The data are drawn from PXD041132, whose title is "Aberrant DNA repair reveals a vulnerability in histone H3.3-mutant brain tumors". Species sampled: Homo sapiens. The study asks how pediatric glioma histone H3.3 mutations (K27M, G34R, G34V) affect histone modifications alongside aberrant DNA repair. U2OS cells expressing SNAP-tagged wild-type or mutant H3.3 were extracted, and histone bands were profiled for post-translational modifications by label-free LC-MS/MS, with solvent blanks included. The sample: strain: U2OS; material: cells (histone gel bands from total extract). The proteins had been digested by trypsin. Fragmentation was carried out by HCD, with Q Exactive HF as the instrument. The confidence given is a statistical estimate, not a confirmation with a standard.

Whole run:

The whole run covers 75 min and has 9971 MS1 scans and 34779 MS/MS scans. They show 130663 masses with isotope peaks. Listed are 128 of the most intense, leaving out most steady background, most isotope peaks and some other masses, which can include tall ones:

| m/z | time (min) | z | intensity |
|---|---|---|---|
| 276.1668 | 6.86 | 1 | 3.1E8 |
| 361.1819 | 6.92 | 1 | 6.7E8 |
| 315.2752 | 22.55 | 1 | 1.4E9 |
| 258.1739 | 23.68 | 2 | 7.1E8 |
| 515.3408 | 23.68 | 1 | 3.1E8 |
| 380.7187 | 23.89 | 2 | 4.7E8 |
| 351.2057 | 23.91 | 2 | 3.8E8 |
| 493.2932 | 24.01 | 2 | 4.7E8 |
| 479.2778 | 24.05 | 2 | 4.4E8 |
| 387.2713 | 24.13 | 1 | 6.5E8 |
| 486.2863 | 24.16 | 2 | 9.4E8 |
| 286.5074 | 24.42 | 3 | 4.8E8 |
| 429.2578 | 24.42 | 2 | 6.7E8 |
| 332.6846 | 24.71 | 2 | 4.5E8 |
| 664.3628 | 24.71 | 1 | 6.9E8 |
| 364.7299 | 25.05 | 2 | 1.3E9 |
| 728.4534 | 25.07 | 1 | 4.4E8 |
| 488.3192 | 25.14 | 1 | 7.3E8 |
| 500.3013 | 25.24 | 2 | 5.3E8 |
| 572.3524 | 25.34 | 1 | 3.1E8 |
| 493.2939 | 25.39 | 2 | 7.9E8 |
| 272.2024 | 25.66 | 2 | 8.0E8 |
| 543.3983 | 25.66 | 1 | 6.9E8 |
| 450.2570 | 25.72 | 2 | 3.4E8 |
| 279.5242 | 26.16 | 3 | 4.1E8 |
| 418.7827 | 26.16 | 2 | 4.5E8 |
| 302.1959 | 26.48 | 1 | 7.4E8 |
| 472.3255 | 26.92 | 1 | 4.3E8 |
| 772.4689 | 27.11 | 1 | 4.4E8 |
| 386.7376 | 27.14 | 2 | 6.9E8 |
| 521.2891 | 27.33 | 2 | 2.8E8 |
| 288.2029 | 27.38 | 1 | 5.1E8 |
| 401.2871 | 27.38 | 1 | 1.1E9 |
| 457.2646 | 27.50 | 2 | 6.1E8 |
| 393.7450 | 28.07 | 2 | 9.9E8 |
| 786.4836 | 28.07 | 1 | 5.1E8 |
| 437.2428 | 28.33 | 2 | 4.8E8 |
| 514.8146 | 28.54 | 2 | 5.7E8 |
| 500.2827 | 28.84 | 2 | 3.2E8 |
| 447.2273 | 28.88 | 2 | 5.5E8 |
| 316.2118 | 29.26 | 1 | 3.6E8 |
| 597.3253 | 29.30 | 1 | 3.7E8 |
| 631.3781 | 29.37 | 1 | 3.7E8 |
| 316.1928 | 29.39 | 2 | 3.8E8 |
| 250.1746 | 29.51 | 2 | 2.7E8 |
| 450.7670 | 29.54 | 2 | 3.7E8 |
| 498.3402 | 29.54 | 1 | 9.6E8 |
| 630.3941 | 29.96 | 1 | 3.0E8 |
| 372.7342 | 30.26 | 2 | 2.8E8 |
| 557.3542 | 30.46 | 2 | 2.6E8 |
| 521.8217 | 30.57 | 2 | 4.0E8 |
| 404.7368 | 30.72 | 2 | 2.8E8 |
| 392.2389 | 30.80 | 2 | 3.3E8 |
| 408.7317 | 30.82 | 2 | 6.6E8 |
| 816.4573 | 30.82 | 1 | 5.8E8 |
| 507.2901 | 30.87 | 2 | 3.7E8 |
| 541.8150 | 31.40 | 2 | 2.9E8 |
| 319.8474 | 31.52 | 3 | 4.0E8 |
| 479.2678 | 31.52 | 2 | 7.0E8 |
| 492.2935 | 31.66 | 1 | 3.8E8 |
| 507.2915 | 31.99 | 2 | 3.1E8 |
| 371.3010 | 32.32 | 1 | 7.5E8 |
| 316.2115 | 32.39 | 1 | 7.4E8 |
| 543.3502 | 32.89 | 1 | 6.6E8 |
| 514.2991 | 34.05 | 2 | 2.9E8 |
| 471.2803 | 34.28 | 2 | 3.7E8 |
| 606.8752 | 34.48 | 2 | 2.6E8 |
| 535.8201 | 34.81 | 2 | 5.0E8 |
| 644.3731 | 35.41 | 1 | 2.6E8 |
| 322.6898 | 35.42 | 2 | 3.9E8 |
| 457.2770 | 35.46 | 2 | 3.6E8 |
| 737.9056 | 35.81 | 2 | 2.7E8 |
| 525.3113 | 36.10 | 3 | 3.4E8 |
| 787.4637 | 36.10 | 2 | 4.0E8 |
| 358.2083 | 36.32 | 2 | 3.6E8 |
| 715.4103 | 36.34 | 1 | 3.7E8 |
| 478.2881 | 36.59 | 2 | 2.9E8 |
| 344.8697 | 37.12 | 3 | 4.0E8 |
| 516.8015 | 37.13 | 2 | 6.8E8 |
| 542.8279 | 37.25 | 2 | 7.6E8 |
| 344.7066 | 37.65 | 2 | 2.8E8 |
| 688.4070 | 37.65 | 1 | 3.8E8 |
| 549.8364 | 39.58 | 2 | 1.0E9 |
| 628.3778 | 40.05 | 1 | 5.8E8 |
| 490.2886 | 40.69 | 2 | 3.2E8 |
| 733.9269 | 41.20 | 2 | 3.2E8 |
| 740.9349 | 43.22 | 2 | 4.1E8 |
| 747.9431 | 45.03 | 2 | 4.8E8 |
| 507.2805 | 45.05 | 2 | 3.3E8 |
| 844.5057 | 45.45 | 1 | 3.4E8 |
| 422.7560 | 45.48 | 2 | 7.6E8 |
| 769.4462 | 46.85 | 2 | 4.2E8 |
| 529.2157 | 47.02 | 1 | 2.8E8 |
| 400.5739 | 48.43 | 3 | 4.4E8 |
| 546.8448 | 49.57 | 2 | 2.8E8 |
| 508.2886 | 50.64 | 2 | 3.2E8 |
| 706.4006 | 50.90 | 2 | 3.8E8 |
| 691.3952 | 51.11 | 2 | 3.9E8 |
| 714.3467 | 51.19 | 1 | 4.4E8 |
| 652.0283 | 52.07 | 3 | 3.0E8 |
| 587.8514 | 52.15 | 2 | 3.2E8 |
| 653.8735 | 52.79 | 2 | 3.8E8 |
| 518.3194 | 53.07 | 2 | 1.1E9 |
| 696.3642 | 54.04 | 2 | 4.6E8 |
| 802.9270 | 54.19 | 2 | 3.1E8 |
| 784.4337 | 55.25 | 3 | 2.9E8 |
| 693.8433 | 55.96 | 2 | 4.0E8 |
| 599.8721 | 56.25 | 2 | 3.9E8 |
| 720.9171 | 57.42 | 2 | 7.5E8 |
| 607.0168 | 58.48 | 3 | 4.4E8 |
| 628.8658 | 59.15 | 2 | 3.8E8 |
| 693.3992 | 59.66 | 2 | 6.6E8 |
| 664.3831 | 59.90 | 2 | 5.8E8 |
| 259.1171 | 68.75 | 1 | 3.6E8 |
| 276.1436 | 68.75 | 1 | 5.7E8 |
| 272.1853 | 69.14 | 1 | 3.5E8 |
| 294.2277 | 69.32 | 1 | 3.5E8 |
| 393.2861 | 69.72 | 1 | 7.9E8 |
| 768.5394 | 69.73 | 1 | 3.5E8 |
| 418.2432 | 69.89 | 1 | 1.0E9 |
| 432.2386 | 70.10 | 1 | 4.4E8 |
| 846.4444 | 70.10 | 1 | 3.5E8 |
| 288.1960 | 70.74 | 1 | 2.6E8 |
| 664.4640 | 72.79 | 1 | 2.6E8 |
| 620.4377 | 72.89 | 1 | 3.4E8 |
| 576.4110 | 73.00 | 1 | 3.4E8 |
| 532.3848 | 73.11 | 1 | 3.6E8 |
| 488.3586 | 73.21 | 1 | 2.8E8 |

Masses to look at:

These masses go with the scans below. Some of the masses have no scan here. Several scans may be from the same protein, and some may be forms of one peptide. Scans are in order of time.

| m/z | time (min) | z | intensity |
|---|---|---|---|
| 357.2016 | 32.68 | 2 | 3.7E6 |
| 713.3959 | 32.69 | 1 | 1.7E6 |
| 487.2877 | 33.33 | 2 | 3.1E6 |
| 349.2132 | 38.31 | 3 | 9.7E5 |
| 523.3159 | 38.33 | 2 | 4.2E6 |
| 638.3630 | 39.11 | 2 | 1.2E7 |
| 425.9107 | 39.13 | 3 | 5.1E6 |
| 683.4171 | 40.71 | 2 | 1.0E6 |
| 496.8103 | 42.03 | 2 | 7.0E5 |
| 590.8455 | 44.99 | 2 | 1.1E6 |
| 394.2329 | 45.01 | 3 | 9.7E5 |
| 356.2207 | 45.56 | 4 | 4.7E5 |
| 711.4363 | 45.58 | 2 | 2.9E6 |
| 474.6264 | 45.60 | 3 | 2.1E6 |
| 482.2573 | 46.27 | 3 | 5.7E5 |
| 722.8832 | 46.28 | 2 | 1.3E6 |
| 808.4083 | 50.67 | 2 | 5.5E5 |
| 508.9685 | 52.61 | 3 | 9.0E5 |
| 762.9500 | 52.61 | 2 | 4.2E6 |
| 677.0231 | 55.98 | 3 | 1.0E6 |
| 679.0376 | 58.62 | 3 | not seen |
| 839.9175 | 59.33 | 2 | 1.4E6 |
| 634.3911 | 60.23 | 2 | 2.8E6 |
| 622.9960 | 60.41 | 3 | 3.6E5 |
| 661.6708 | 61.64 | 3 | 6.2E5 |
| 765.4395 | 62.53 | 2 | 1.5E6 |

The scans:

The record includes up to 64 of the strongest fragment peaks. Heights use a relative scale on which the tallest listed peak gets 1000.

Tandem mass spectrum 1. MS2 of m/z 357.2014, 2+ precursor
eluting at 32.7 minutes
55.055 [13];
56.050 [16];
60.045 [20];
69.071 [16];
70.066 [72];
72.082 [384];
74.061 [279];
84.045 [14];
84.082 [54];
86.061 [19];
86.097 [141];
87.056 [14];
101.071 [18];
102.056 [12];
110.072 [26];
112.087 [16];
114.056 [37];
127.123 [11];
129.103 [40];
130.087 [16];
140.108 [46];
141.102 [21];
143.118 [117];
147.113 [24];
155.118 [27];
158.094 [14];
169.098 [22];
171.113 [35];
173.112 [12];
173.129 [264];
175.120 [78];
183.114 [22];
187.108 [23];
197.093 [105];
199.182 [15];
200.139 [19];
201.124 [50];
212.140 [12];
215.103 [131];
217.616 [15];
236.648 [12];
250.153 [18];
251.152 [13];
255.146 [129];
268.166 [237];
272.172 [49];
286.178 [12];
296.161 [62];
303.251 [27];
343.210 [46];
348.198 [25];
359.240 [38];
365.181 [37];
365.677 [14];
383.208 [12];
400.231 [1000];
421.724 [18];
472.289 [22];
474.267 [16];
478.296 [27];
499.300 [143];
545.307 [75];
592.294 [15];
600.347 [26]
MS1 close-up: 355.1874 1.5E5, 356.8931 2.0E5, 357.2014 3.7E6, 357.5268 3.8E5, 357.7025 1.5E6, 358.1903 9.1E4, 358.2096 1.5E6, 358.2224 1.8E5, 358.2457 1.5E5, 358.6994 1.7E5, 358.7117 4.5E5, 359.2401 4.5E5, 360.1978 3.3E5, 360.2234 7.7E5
Peak assignments:
- Imm-P, 70.07
- Imm-V, 72.08
- Imm-T, 74.06
- a1, 86.06
- Imm-R-NH3, 112.09
- b1, 114.06
- AP-CO internal, 141.10
- y1-NH3, 158.09
- AP internal, 169.10
- TV-CO internal, 173.13
- y1, 175.12
- TV-H2O internal, 183.11
- a2, 187.11
- b2-H2O, 197.09
- TV internal, 201.12
- b2, 215.10
- y5++, 250.15
- y2-NH3, 255.15
- y2, 272.17
- a3, 286.18
- b3-H2O, 296.16
- y3, 343.21
- precursor-H2O++, 348.20
- y4-NH3, 383.21
- y4, 400.23
- y5, 499.30
- y6, 600.35
Putative peptide: [Acetyl]-ATVGAPR
How sure: near certain

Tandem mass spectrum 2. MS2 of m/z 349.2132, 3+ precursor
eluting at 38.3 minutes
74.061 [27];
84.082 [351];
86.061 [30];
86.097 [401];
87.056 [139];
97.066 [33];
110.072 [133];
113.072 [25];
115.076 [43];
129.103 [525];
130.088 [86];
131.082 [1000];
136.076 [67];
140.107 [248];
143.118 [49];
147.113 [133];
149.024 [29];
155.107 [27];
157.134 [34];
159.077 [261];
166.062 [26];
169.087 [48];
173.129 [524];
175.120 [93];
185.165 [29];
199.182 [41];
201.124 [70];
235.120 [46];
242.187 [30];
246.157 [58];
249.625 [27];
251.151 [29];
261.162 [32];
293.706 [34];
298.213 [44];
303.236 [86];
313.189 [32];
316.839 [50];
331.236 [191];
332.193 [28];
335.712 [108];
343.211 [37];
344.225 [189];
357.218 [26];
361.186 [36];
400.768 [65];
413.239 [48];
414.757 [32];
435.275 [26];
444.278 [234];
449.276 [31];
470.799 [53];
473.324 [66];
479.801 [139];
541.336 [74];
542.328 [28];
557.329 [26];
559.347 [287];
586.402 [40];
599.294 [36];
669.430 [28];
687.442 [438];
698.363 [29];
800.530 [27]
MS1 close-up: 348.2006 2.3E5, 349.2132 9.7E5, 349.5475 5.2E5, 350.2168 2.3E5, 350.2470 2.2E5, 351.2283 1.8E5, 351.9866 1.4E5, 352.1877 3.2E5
Peak assignments:
- y1++, 74.06
- Imm-K-NH3, 84.08
- Imm-L/I, 86.10
- y1-H2O, 129.10
- y1-NH3, 130.09
- a2, 131.08
- y1, 147.11
- b2, 159.08
- SI-CO internal, 173.13
- SI internal, 201.12
- IK internal, 242.19
- IK[Propionyl] internal, 298.21
- y2, 331.24
- y5-NH3++, 335.71
- precursor-H2O+++, 343.21
- y5++, 344.23
- y6++, 400.77
- DIK[Propionyl] internal, 413.24
- y7-H2O++, 435.28
- y7++, 444.28
- y8-H2O++, 470.80
- y8++, 479.80
- y4-H2O, 541.34
- y4-NH3, 542.33
- y4, 559.35
- y5-H2O, 669.43
- y5, 687.44
- y6, 800.53
Putative peptide: SASIKDIK[Propionyl]K
How sure: very likely

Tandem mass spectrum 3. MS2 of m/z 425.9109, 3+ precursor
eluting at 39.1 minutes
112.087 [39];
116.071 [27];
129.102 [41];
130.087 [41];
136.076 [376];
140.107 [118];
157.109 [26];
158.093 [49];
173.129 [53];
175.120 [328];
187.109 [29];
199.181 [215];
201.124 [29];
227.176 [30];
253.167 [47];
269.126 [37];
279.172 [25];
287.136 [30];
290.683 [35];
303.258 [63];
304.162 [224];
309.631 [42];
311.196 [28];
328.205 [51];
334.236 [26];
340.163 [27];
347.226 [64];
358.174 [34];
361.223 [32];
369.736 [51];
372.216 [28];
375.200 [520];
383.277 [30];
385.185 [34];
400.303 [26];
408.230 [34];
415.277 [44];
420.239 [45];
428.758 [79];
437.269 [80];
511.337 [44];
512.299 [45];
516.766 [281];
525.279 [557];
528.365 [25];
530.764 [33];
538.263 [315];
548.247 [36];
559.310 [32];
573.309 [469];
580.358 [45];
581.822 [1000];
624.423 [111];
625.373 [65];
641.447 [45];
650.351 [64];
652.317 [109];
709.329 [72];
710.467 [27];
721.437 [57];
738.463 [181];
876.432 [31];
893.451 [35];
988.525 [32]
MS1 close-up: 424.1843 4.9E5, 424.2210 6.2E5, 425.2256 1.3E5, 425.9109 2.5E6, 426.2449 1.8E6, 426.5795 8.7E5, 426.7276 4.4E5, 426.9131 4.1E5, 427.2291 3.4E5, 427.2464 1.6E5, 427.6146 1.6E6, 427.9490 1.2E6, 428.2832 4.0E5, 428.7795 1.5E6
Peak assignments:
- Imm-R-NH3, 112.09
- Imm-Y, 136.08
- y1-H2O, 157.11
- y1-NH3, 158.09
- y1, 175.12
- a2, 199.18
- b2, 227.18
- y2-NH3, 287.14
- y2, 304.16
- y3-NH3, 358.17
- b6-NH3++, 361.22
- b6++, 369.74
- y3, 375.20
- b3, 383.28
- precursor-NH3+++, 420.24
- LRK[Propionyl]G internal, 511.34
- RK[Propionyl]GN internal, 512.30
- y8-NH3++, 516.77
- y8++, 525.28
- y4, 538.26
- y9-NH3++, 573.31
- y9++, 581.82
- b5, 624.42
- y6, 709.33
- a6, 710.47
- b6-NH3, 721.44
- b6, 738.46
- y7, 893.45
Putative peptide: LLRK[Propionyl]GNYAER
How sure: very likely

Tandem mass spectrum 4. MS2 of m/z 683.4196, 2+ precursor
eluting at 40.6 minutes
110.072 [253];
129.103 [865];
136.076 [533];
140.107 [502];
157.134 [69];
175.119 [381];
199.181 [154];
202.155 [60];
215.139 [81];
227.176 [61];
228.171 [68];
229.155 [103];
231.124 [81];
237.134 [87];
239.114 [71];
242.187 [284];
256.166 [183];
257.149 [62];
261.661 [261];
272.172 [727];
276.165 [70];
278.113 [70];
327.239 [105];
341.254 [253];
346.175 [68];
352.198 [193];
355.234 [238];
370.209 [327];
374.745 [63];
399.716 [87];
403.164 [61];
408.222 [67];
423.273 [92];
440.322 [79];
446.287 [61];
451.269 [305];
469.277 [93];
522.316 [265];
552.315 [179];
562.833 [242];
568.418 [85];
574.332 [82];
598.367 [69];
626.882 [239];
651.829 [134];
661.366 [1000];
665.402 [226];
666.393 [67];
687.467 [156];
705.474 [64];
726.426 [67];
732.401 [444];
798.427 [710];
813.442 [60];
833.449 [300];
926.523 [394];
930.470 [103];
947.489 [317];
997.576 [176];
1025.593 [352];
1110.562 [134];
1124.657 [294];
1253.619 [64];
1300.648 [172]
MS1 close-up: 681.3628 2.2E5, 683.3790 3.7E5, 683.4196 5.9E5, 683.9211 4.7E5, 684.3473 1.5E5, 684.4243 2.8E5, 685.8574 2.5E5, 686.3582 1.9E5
Peak assignments:
- Imm-H, 110.07
- y1, 175.12
- b2, 242.19
- KVV internal, 327.24
- b3, 341.25
- y6++, 399.72
- b4, 440.32
- y9++, 562.83
- b5, 568.42
- y10++, 626.88
- y5, 661.37
- b6-H2O, 687.47
- b6, 705.47
- y6, 798.43
- y7, 926.52
- y8, 1025.59
- y9, 1124.66
Putative peptide: IKVVKHPIFER
How sure: near certain

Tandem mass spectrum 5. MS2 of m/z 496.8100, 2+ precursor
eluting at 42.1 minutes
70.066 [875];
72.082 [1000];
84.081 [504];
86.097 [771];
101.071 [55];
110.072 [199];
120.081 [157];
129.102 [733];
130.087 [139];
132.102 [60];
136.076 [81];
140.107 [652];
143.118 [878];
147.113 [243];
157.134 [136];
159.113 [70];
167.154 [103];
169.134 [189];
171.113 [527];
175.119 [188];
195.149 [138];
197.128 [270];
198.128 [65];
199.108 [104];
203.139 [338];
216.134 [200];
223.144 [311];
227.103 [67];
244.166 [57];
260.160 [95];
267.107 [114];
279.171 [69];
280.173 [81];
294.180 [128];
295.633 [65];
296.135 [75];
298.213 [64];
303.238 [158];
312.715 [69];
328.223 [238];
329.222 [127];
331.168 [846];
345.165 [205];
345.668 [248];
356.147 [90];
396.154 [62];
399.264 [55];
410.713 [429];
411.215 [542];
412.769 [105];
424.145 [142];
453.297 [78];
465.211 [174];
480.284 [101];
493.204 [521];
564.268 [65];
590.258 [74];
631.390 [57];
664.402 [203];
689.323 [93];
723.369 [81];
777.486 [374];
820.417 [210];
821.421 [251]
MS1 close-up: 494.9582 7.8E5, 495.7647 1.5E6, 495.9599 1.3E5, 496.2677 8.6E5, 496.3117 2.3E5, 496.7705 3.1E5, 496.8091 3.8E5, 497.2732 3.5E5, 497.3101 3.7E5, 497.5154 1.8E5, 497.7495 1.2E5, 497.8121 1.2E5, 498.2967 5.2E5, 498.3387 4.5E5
Peak assignments:
- Imm-V, 72.08
- Imm-K-NH3, 84.08
- Imm-L/I, 86.10
- Imm-F, 120.08
- y1-H2O, 129.10
- y1-NH3, 130.09
- y1, 147.11
- b2-NH3, 199.11
- b2, 216.13
- b3, 329.22
- y7++, 453.30
- y4, 480.28
- y5, 664.40
- y6, 777.49
Putative peptide: SKIK[Propionyl]SFVK
How sure: likely

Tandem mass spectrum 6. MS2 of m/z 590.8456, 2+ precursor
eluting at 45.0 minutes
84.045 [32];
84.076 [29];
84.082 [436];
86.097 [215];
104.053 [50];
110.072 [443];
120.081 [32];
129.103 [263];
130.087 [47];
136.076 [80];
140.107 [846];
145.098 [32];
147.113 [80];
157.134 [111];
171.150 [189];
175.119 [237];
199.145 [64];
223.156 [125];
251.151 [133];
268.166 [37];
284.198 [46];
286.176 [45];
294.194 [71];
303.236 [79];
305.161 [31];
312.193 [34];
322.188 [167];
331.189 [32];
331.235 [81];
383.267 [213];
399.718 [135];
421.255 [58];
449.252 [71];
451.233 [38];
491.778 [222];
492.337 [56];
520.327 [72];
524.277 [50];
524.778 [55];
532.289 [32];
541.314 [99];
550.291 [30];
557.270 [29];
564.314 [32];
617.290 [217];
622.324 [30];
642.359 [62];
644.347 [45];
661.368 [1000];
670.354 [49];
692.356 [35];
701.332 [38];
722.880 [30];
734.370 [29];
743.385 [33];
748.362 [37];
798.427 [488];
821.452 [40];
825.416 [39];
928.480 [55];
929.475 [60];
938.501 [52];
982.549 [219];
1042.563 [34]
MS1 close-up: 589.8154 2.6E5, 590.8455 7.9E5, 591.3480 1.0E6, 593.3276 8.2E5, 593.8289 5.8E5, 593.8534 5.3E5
Compared with scan 4, the neutral mass is about 185.15 Da lighter. The peaks in common include scan 4's y1, y5, y6 and y6++. Shifted by that mass: that scan's b5 to 383.27 (b3 here), b6 to 520.33 (b4 here).
Peak assignments:
- Imm-E-H2O, 84.05
- Imm-L/I, 86.10
- Imm-H, 110.07
- Imm-F, 120.08
- a2, 171.15
- y1, 175.12
- b2, 199.15
- VK[Propionyl] internal, 284.20
- K[Propionyl]H-CO internal, 294.19
- K[Propionyl]H internal, 322.19
- y5++, 331.19
- b3, 383.27
- y6++, 399.72
- VK[Propionyl]H internal, 421.26
- y3, 451.23
- y7++, 491.78
- b4, 520.33
- y8++, 541.31
- y4, 564.31
- y5-NH3, 644.35
- y5, 661.37
- y6, 798.43
- y7, 982.55
Putative peptide: VVK[Propionyl]HPIFER
How sure: very likely

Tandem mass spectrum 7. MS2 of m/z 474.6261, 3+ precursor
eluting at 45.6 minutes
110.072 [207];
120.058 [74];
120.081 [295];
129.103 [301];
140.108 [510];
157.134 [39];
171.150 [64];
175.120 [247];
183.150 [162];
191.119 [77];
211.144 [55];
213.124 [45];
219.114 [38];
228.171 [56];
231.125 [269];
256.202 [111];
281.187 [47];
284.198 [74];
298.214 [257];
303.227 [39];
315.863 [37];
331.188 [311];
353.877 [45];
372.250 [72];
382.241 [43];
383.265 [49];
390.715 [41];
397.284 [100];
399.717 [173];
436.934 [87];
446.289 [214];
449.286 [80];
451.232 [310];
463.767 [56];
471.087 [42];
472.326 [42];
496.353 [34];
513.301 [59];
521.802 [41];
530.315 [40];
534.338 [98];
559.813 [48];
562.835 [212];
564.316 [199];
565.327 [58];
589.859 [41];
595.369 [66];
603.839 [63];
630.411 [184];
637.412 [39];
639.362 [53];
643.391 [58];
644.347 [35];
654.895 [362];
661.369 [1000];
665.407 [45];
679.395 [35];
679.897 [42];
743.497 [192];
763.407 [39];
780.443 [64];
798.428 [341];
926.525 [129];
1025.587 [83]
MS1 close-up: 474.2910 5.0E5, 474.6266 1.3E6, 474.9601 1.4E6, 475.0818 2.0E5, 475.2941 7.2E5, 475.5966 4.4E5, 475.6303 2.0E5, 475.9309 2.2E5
Against scan 4, this peptide measures about 56.03 Da heavier. The peaks in common include that scan's y1, y5, y6, y6++, y7, y8 and y9++. Shifted by that mass, divided by the ion's charge: that scan's b2 to 298.21, b3 to 397.28, b4 to 496.35, y10++ to 654.90.
Peak assignments:
- Imm-H, 110.07
- Imm-F, 120.08
- y1, 175.12
- PI-CO internal, 183.15
- PI internal, 211.14
- VK internal, 228.17
- K[Propionyl]V-CO internal, 256.20
- b2-NH3, 281.19
- K[Propionyl]V internal, 284.20
- b2, 298.21
- y5++, 331.19
- b6-H2O++, 372.25
- K[Propionyl]VV internal, 383.27
- y6-H2O++, 390.72
- b3, 397.28
- y6++, 399.72
- y10+++, 436.93
- y3, 451.23
- y7++, 463.77
- b4, 496.35
- y8++, 513.30
- y9++, 562.84
- y4, 564.32
- y5-NH3, 644.35
- y10++, 654.90
- y5, 661.37
- b6-H2O, 743.50
- y6, 798.43
- y7, 926.53
- y8, 1025.59
Putative peptide: IK[Propionyl]VVKHPIFER
How sure: very likely

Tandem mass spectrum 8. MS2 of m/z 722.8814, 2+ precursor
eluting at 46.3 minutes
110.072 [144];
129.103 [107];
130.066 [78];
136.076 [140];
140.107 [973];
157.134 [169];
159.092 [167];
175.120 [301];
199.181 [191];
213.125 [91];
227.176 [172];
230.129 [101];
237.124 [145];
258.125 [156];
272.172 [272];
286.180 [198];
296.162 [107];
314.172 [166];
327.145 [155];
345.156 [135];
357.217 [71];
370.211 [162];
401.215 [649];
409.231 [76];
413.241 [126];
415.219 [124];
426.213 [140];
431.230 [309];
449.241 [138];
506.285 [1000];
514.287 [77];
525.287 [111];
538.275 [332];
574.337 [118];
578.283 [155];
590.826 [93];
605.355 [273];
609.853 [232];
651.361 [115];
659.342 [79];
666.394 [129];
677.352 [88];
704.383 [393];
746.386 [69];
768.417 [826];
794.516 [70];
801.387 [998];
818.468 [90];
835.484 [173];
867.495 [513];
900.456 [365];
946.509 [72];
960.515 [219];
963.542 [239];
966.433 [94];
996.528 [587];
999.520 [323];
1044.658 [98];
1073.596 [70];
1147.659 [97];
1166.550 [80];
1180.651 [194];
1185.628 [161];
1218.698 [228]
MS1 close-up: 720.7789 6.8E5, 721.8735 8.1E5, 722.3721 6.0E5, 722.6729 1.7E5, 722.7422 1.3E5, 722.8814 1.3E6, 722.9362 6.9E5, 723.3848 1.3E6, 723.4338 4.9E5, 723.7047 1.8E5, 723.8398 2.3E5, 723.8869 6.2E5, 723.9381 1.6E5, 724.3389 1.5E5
Peak assignments:
- Imm-H, 110.07
- Imm-Y, 136.08
- y1, 175.12
- a2, 237.12
- y2, 272.17
- y3, 409.23
- K[Propionyl]EV internal, 413.24
- TK[Propionyl]E internal, 415.22
- b3-H2O, 431.23
- b3, 449.24
- y4, 506.29
- TK[Propionyl]EV internal, 514.29
- b4, 578.28
- y9++, 590.83
- y5, 605.36
- b5-H2O, 659.34
- b5, 677.35
- y6, 768.42
- y8, 996.53
- y9, 1180.65
Putative peptide: YTK[Propionyl]EVYVPHPR
How sure: very likely

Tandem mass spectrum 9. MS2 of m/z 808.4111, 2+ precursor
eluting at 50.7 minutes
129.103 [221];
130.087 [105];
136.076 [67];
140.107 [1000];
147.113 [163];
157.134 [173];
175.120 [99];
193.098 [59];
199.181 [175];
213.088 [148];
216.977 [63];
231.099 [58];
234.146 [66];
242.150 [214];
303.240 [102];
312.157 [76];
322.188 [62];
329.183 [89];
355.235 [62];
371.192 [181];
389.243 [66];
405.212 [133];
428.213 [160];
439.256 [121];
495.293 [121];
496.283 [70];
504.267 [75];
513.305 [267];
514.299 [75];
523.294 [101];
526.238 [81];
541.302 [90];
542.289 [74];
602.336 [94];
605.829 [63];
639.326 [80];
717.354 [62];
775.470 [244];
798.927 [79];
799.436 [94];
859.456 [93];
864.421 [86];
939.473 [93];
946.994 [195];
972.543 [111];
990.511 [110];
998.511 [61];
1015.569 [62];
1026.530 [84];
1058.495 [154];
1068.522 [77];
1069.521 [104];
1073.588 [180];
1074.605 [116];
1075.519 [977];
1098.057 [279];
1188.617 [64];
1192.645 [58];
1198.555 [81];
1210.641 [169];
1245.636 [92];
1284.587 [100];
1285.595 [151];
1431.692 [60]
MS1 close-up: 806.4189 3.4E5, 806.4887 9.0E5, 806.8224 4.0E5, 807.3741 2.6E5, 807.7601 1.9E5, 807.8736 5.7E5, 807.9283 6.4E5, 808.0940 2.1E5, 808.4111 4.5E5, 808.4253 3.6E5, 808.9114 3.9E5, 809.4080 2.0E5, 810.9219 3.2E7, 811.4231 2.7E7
Peak assignments:
- y1-H2O, 129.10
- y1-NH3, 130.09
- y1, 147.11
- a1, 157.13
- b2, 242.15
- b3, 371.19
- b4, 428.21
- a5, 513.31
- b5-H2O, 523.29
- b5, 541.30
- y5, 602.34
- y6, 717.35
- y7, 864.42
- y9-NH3, 1058.50
- y9, 1075.52
- y10, 1188.62
- y11, 1245.64
- y13, 1431.69
Putative peptide: K[Propionyl]GEGLPNFDNNNIK
How sure: very likely

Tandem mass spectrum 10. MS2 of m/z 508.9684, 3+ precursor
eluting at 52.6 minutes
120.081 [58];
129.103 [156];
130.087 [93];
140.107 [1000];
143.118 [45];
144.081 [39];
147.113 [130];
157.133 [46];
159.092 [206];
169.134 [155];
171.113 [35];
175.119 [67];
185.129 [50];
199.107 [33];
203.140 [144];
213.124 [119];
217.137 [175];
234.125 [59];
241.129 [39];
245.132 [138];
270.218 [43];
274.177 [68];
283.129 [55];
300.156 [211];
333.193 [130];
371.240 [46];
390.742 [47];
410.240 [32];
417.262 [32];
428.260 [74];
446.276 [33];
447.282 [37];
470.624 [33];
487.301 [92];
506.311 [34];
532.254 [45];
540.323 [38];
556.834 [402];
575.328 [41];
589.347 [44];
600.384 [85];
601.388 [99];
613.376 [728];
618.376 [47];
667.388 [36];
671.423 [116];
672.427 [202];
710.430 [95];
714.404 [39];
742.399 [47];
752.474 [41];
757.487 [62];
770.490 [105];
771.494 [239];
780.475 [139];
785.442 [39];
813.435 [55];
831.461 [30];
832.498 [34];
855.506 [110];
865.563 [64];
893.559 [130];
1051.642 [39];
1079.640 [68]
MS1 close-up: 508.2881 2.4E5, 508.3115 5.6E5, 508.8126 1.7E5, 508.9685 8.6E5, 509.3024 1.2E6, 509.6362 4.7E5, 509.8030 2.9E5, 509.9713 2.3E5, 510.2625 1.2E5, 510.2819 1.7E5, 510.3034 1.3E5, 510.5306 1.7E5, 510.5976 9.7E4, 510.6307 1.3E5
Peak assignments:
- y1-H2O, 129.10
- y1-NH3, 130.09
- y1, 147.11
- Imm-W, 159.09
- b2-NH3, 283.13
- b2, 300.16
- y2, 333.19
- ITR internal, 371.24
- PGAK[Propionyl] internal, 410.24
- y7++, 428.26
- y3, 446.28
- y11+++, 470.62
- y8++, 506.31
- b9++, 540.32
- y9++, 556.83
- y10++, 613.38
- y7, 855.51
Putative peptide: DK[Propionyl]ITRPGAK[Propionyl]LWK
How sure: very likely

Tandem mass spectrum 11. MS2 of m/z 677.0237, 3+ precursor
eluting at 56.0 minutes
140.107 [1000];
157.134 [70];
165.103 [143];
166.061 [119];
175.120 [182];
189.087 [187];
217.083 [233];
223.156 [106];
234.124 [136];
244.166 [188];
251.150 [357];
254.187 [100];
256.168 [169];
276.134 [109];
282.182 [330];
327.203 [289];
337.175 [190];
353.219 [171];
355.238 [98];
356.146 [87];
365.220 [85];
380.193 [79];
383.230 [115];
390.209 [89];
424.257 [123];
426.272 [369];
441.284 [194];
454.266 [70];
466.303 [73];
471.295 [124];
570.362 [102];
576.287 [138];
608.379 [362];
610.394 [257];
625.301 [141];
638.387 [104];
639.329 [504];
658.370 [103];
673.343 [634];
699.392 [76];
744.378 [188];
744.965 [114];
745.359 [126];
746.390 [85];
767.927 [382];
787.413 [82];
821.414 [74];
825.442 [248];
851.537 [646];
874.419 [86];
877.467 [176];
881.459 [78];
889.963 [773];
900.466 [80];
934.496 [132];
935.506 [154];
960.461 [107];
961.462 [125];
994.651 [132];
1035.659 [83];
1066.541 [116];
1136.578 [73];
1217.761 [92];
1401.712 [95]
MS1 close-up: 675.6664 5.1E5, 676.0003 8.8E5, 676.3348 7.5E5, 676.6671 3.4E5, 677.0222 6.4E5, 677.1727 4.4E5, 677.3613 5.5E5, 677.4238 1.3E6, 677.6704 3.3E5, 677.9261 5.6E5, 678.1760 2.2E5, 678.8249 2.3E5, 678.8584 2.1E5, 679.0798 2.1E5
Peak assignments:
- y1, 175.12
- a2, 223.16
- b2, 251.15
- b3, 380.19
- y17+++, 639.33
- y7, 658.37
- y13++, 699.39
- b6, 745.36
- y14++, 767.93
- y8, 787.41
- y15++, 825.44
- b7, 874.42
- y16-NH3++, 881.46
- y16++, 889.96
Putative peptide: LHEDHLERVLEAAAQAAR
How sure: near certain

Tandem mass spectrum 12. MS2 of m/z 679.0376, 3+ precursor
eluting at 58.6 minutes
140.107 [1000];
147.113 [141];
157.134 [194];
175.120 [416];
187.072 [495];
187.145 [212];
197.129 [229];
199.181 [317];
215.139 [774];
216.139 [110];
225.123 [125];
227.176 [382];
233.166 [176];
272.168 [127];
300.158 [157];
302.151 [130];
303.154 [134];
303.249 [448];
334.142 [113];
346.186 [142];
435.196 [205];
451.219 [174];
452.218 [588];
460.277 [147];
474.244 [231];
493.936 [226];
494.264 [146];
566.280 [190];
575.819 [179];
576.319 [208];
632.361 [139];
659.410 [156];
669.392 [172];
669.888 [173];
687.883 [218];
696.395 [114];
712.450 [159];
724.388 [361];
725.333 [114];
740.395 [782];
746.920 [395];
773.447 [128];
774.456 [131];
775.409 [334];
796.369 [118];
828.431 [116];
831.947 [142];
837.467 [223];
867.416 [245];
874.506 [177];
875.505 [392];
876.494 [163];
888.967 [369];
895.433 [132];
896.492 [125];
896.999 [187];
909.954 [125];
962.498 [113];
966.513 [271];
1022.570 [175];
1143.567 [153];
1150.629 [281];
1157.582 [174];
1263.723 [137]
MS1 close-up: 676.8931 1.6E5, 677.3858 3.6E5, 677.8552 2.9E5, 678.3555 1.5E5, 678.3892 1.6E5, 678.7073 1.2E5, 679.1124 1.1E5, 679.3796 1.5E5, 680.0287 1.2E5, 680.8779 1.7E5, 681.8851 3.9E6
Peak assignments:
- y1, 175.12
- a2, 215.14
- b2-H2O, 225.12
- b3, 300.16
- y3, 346.19
- y4, 474.24
- y9++, 575.82
- y9++ 13C, 576.32
- y10++, 632.36
- y11-NH3++, 687.88
- y11++, 696.40
- y6, 724.39
- y12++, 746.92
- y7, 837.47
- y15++, 896.49
- y15++ 13C, 897.00
- y8, 966.51
- y9, 1150.63
- y10, 1263.72
Putative peptide: EIGELTQLK[Propionyl]ELHIQGNR at M+1
How sure: very likely

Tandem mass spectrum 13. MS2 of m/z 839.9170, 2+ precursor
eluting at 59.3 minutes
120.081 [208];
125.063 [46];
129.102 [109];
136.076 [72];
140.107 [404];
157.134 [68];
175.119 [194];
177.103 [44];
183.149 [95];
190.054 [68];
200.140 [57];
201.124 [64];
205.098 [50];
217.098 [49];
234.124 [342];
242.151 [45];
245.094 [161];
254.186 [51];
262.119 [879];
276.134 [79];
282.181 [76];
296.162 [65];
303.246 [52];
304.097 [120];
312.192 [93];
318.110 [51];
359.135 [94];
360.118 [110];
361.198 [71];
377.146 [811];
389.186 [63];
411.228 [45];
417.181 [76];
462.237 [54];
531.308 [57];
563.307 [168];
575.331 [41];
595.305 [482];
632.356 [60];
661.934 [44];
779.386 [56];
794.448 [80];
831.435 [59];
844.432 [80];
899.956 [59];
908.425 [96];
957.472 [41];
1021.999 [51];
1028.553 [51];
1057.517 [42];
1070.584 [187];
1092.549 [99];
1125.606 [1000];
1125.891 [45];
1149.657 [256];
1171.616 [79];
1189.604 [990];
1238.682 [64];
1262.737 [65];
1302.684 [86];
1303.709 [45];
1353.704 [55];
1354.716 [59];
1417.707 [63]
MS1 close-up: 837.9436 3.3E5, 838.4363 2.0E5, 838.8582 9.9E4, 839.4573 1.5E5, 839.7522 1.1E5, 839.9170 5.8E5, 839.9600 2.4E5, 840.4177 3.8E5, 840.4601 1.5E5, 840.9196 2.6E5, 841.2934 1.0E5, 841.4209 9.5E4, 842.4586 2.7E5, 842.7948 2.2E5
Peak assignments:
- Imm-F, 120.08
- y1, 175.12
- a2, 234.12
- b2-NH3, 245.09
- PK[Propionyl]-CO internal, 254.19
- b2, 262.12
- PK[Propionyl] internal, 282.18
- b3-H2O, 359.14
- b3-NH3, 360.12
- y2, 361.20
- b3, 377.15
- y4, 531.31
- y9-CH4SO++, 563.31
- y9++, 595.31
- y5, 632.36
- y6, 779.39
- y7-CH4SO, 844.43
- y7, 908.43
- y8-CH4SO, 1028.55
- y8, 1092.55
- y9-CH4SO, 1125.61
- y9, 1189.60
- y10-CH4SO, 1238.68
- y10, 1302.68
- y11, 1417.71
Putative peptide: NFDIPK[Propionyl]EM[Oxidation]TGIWR
How sure: very likely

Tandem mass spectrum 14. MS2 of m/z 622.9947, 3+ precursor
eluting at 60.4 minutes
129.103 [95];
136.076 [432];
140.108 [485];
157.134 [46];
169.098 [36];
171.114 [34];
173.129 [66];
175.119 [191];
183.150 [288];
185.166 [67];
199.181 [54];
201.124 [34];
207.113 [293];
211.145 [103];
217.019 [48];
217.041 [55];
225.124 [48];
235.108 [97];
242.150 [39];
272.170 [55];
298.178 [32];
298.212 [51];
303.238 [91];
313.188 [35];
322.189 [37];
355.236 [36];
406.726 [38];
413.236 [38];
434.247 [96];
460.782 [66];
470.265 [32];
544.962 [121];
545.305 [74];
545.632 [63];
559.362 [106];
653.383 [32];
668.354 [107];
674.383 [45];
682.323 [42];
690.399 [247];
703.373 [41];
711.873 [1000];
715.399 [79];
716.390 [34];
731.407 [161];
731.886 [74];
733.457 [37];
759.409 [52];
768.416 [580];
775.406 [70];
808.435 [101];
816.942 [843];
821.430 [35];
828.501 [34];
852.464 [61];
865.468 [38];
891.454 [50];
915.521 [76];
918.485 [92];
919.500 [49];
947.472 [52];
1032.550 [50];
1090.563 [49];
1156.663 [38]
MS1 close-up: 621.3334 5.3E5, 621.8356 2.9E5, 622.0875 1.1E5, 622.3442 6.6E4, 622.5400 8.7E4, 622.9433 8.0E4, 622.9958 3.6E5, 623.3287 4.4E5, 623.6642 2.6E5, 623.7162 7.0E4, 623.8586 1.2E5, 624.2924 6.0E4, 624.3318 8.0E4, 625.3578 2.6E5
Peak assignments:
- Imm-Y, 136.08
- AP internal, 169.10
- LS-CO internal, 173.13
- y1, 175.12
- PL-CO internal, 183.15
- LS internal, 201.12
- a2, 207.11
- PL internal, 211.15
- b2, 235.11
- PLS internal, 298.18
- K[Propionyl]L internal, 298.21
- y13+++, 544.96
- y4, 559.36
- y10++, 668.35
- y5, 690.40
- y11++, 711.87
- y12-H2O++, 759.41
- y12++, 768.42
- y13-NH3++, 808.44
- y13++, 816.94
- y6, 821.43
- y14++, 852.46
- y7, 918.49
- y8, 1032.55
Putative peptide: YAPLSFRNPMMSK[Propionyl]LR
How sure: likely

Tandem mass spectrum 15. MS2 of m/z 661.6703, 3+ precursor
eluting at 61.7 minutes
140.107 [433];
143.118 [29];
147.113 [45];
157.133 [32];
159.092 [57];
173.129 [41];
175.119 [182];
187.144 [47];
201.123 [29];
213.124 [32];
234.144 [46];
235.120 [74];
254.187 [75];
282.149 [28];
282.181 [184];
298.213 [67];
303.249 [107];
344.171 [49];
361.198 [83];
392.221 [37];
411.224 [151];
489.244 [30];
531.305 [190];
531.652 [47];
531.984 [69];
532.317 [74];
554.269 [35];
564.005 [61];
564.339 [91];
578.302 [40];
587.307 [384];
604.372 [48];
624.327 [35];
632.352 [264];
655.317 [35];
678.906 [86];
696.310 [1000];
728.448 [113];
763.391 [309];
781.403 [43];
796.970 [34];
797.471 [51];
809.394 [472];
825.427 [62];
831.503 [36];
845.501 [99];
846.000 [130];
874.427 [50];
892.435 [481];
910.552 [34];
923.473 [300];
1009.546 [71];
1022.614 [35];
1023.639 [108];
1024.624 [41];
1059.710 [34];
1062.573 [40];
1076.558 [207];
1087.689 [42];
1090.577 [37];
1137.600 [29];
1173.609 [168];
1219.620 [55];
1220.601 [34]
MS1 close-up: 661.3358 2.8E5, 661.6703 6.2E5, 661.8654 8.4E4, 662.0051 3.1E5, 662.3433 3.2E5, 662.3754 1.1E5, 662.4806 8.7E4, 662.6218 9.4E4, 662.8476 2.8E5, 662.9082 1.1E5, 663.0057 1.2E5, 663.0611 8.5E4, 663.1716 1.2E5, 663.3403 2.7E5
Peak assignments:
- Imm-W, 159.09
- y1, 175.12
- PK[Propionyl]-CO internal, 254.19
- PK[Propionyl] internal, 282.18
- y2-NH3, 344.17
- y2, 361.20
- PK[Propionyl]E internal, 411.22
- y4, 531.31
- y9-H2O++, 578.30
- y9++, 587.31
- y5, 632.35
- b5, 696.31
- y6, 763.39
- a6, 781.40
- b6, 809.39
- y7-H2O, 874.43
- y7, 892.44
- a8, 1062.57
- y8, 1076.56
- b8, 1090.58
- y9, 1173.61
- b9, 1219.62
Putative peptide: YRNFDIPK[Propionyl]EMTGIWR at M+1
How sure: very likely

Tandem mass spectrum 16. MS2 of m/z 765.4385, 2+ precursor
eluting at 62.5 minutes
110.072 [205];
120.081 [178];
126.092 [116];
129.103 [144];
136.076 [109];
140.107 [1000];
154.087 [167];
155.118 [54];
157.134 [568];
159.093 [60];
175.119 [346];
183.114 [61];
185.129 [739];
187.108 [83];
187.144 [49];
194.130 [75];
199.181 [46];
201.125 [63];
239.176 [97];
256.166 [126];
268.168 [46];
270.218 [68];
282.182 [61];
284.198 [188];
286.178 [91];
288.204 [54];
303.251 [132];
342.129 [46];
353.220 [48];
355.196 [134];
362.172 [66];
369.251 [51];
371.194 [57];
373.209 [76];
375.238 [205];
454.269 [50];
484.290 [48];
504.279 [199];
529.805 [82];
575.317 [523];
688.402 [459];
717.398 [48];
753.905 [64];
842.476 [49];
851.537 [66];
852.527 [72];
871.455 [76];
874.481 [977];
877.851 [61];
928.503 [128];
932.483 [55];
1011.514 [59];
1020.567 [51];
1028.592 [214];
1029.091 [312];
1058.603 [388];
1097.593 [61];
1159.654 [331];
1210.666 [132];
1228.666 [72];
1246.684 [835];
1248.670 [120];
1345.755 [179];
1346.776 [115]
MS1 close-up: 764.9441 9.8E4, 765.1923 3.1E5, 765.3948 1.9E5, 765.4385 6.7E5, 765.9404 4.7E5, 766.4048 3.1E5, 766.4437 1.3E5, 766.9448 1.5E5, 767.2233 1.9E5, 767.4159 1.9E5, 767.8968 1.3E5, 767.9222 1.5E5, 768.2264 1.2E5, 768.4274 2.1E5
Peak assignments:
- a2, 157.13
- Imm-W, 159.09
- y1, 175.12
- SI-H2O internal, 183.11
- b2, 185.13
- VS internal, 187.11
- SI internal, 201.13
- TK[Propionyl]-H2O internal, 268.17
- b3, 284.20
- TK[Propionyl] internal, 286.18
- y2, 288.20
- b4-H2O, 353.22
- STK[Propionyl] internal, 373.21
- y3, 375.24
- b5-H2O, 454.27
- K[Propionyl]WL internal, 484.29
- y4, 504.28
- y8++, 529.81
- y5, 575.32
- y6, 688.40
- b7, 842.48
- y7, 874.48
- y8, 1058.60
- y9, 1159.65
- y10-H2O, 1228.67
- y10, 1246.68
- y11, 1345.76
Putative peptide: ALVSTK[Propionyl]WLAESIR
How sure: very likely

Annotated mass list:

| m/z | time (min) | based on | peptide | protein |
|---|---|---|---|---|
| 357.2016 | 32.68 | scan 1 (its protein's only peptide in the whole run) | [Acetyl]-ATVGAPR | OGFOD2 (rests on one peptide) |
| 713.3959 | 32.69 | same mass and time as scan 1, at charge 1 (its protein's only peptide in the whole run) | [Acetyl]-ATVGAPR | OGFOD2 (rests on one peptide) |
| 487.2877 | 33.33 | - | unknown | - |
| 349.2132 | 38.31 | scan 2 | SASIKDIK[Propionyl]K | DNAJB11 |
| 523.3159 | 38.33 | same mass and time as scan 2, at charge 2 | SASIKDIK[Propionyl]K | DNAJB11 |
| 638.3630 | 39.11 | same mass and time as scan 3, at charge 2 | LLRK[Propionyl]GNYAER | H2AC18 (or a close relative) |
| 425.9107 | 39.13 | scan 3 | LLRK[Propionyl]GNYAER | H2AC18 (or a close relative) |
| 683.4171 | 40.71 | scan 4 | IKVVKHPIFER | DNAJB11 |
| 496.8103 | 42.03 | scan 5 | SKIK[Propionyl]SFVK (uncertain) | RPL27, if the peptide is right |
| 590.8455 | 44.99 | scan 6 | VVK[Propionyl]HPIFER | DNAJB11 |
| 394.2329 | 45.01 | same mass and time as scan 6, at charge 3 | VVK[Propionyl]HPIFER | DNAJB11 |
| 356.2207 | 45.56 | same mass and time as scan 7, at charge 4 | IK[Propionyl]VVKHPIFER | DNAJB11 |
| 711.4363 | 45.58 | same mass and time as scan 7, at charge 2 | IK[Propionyl]VVKHPIFER | DNAJB11 |
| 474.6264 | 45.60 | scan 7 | IK[Propionyl]VVKHPIFER | DNAJB11 |
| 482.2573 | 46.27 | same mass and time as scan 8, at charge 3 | YTK[Propionyl]EVYVPHPR | MRPL27 |
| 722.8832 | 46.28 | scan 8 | YTK[Propionyl]EVYVPHPR | MRPL27 |
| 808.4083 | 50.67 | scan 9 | K[Propionyl]GEGLPNFDNNNIK | DNAJB11 |
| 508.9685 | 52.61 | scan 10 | DK[Propionyl]ITRPGAK[Propionyl]LWK | DNAJB11 |
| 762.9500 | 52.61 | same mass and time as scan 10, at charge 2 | DK[Propionyl]ITRPGAK[Propionyl]LWK | DNAJB11 |
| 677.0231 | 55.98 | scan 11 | LHEDHLERVLEAAAQAAR | EXOSC4 |
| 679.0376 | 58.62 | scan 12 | EIGELTQLK[Propionyl]ELHIQGNR at M+1 | RSU1 |
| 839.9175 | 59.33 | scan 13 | NFDIPK[Propionyl]EM[Oxidation]TGIWR | CLIC4 |
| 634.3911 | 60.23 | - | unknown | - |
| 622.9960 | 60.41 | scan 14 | YAPLSFRNPMMSK[Propionyl]LR (uncertain) | VTI1B, if the peptide is right |
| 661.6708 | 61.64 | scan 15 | YRNFDIPK[Propionyl]EMTGIWR at M+1 | CLIC4 |
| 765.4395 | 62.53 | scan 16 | ALVSTK[Propionyl]WLAESIR | TST |

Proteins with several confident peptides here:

- Scans 2, 4, 6, 7, 9 and 10: 5 peptides of DnaJ homolog subfamily B member 11 (DNAJB11, Q9UBS4). These scans cover residues 35-43, 243-253 and 290-315 of its 358 residues.
- Scans 13 and 15: 2 peptides of Chloride intracellular channel protein 4 (CLIC4, Q9Y696). These scans cover residues 205-219 of its 253 residues.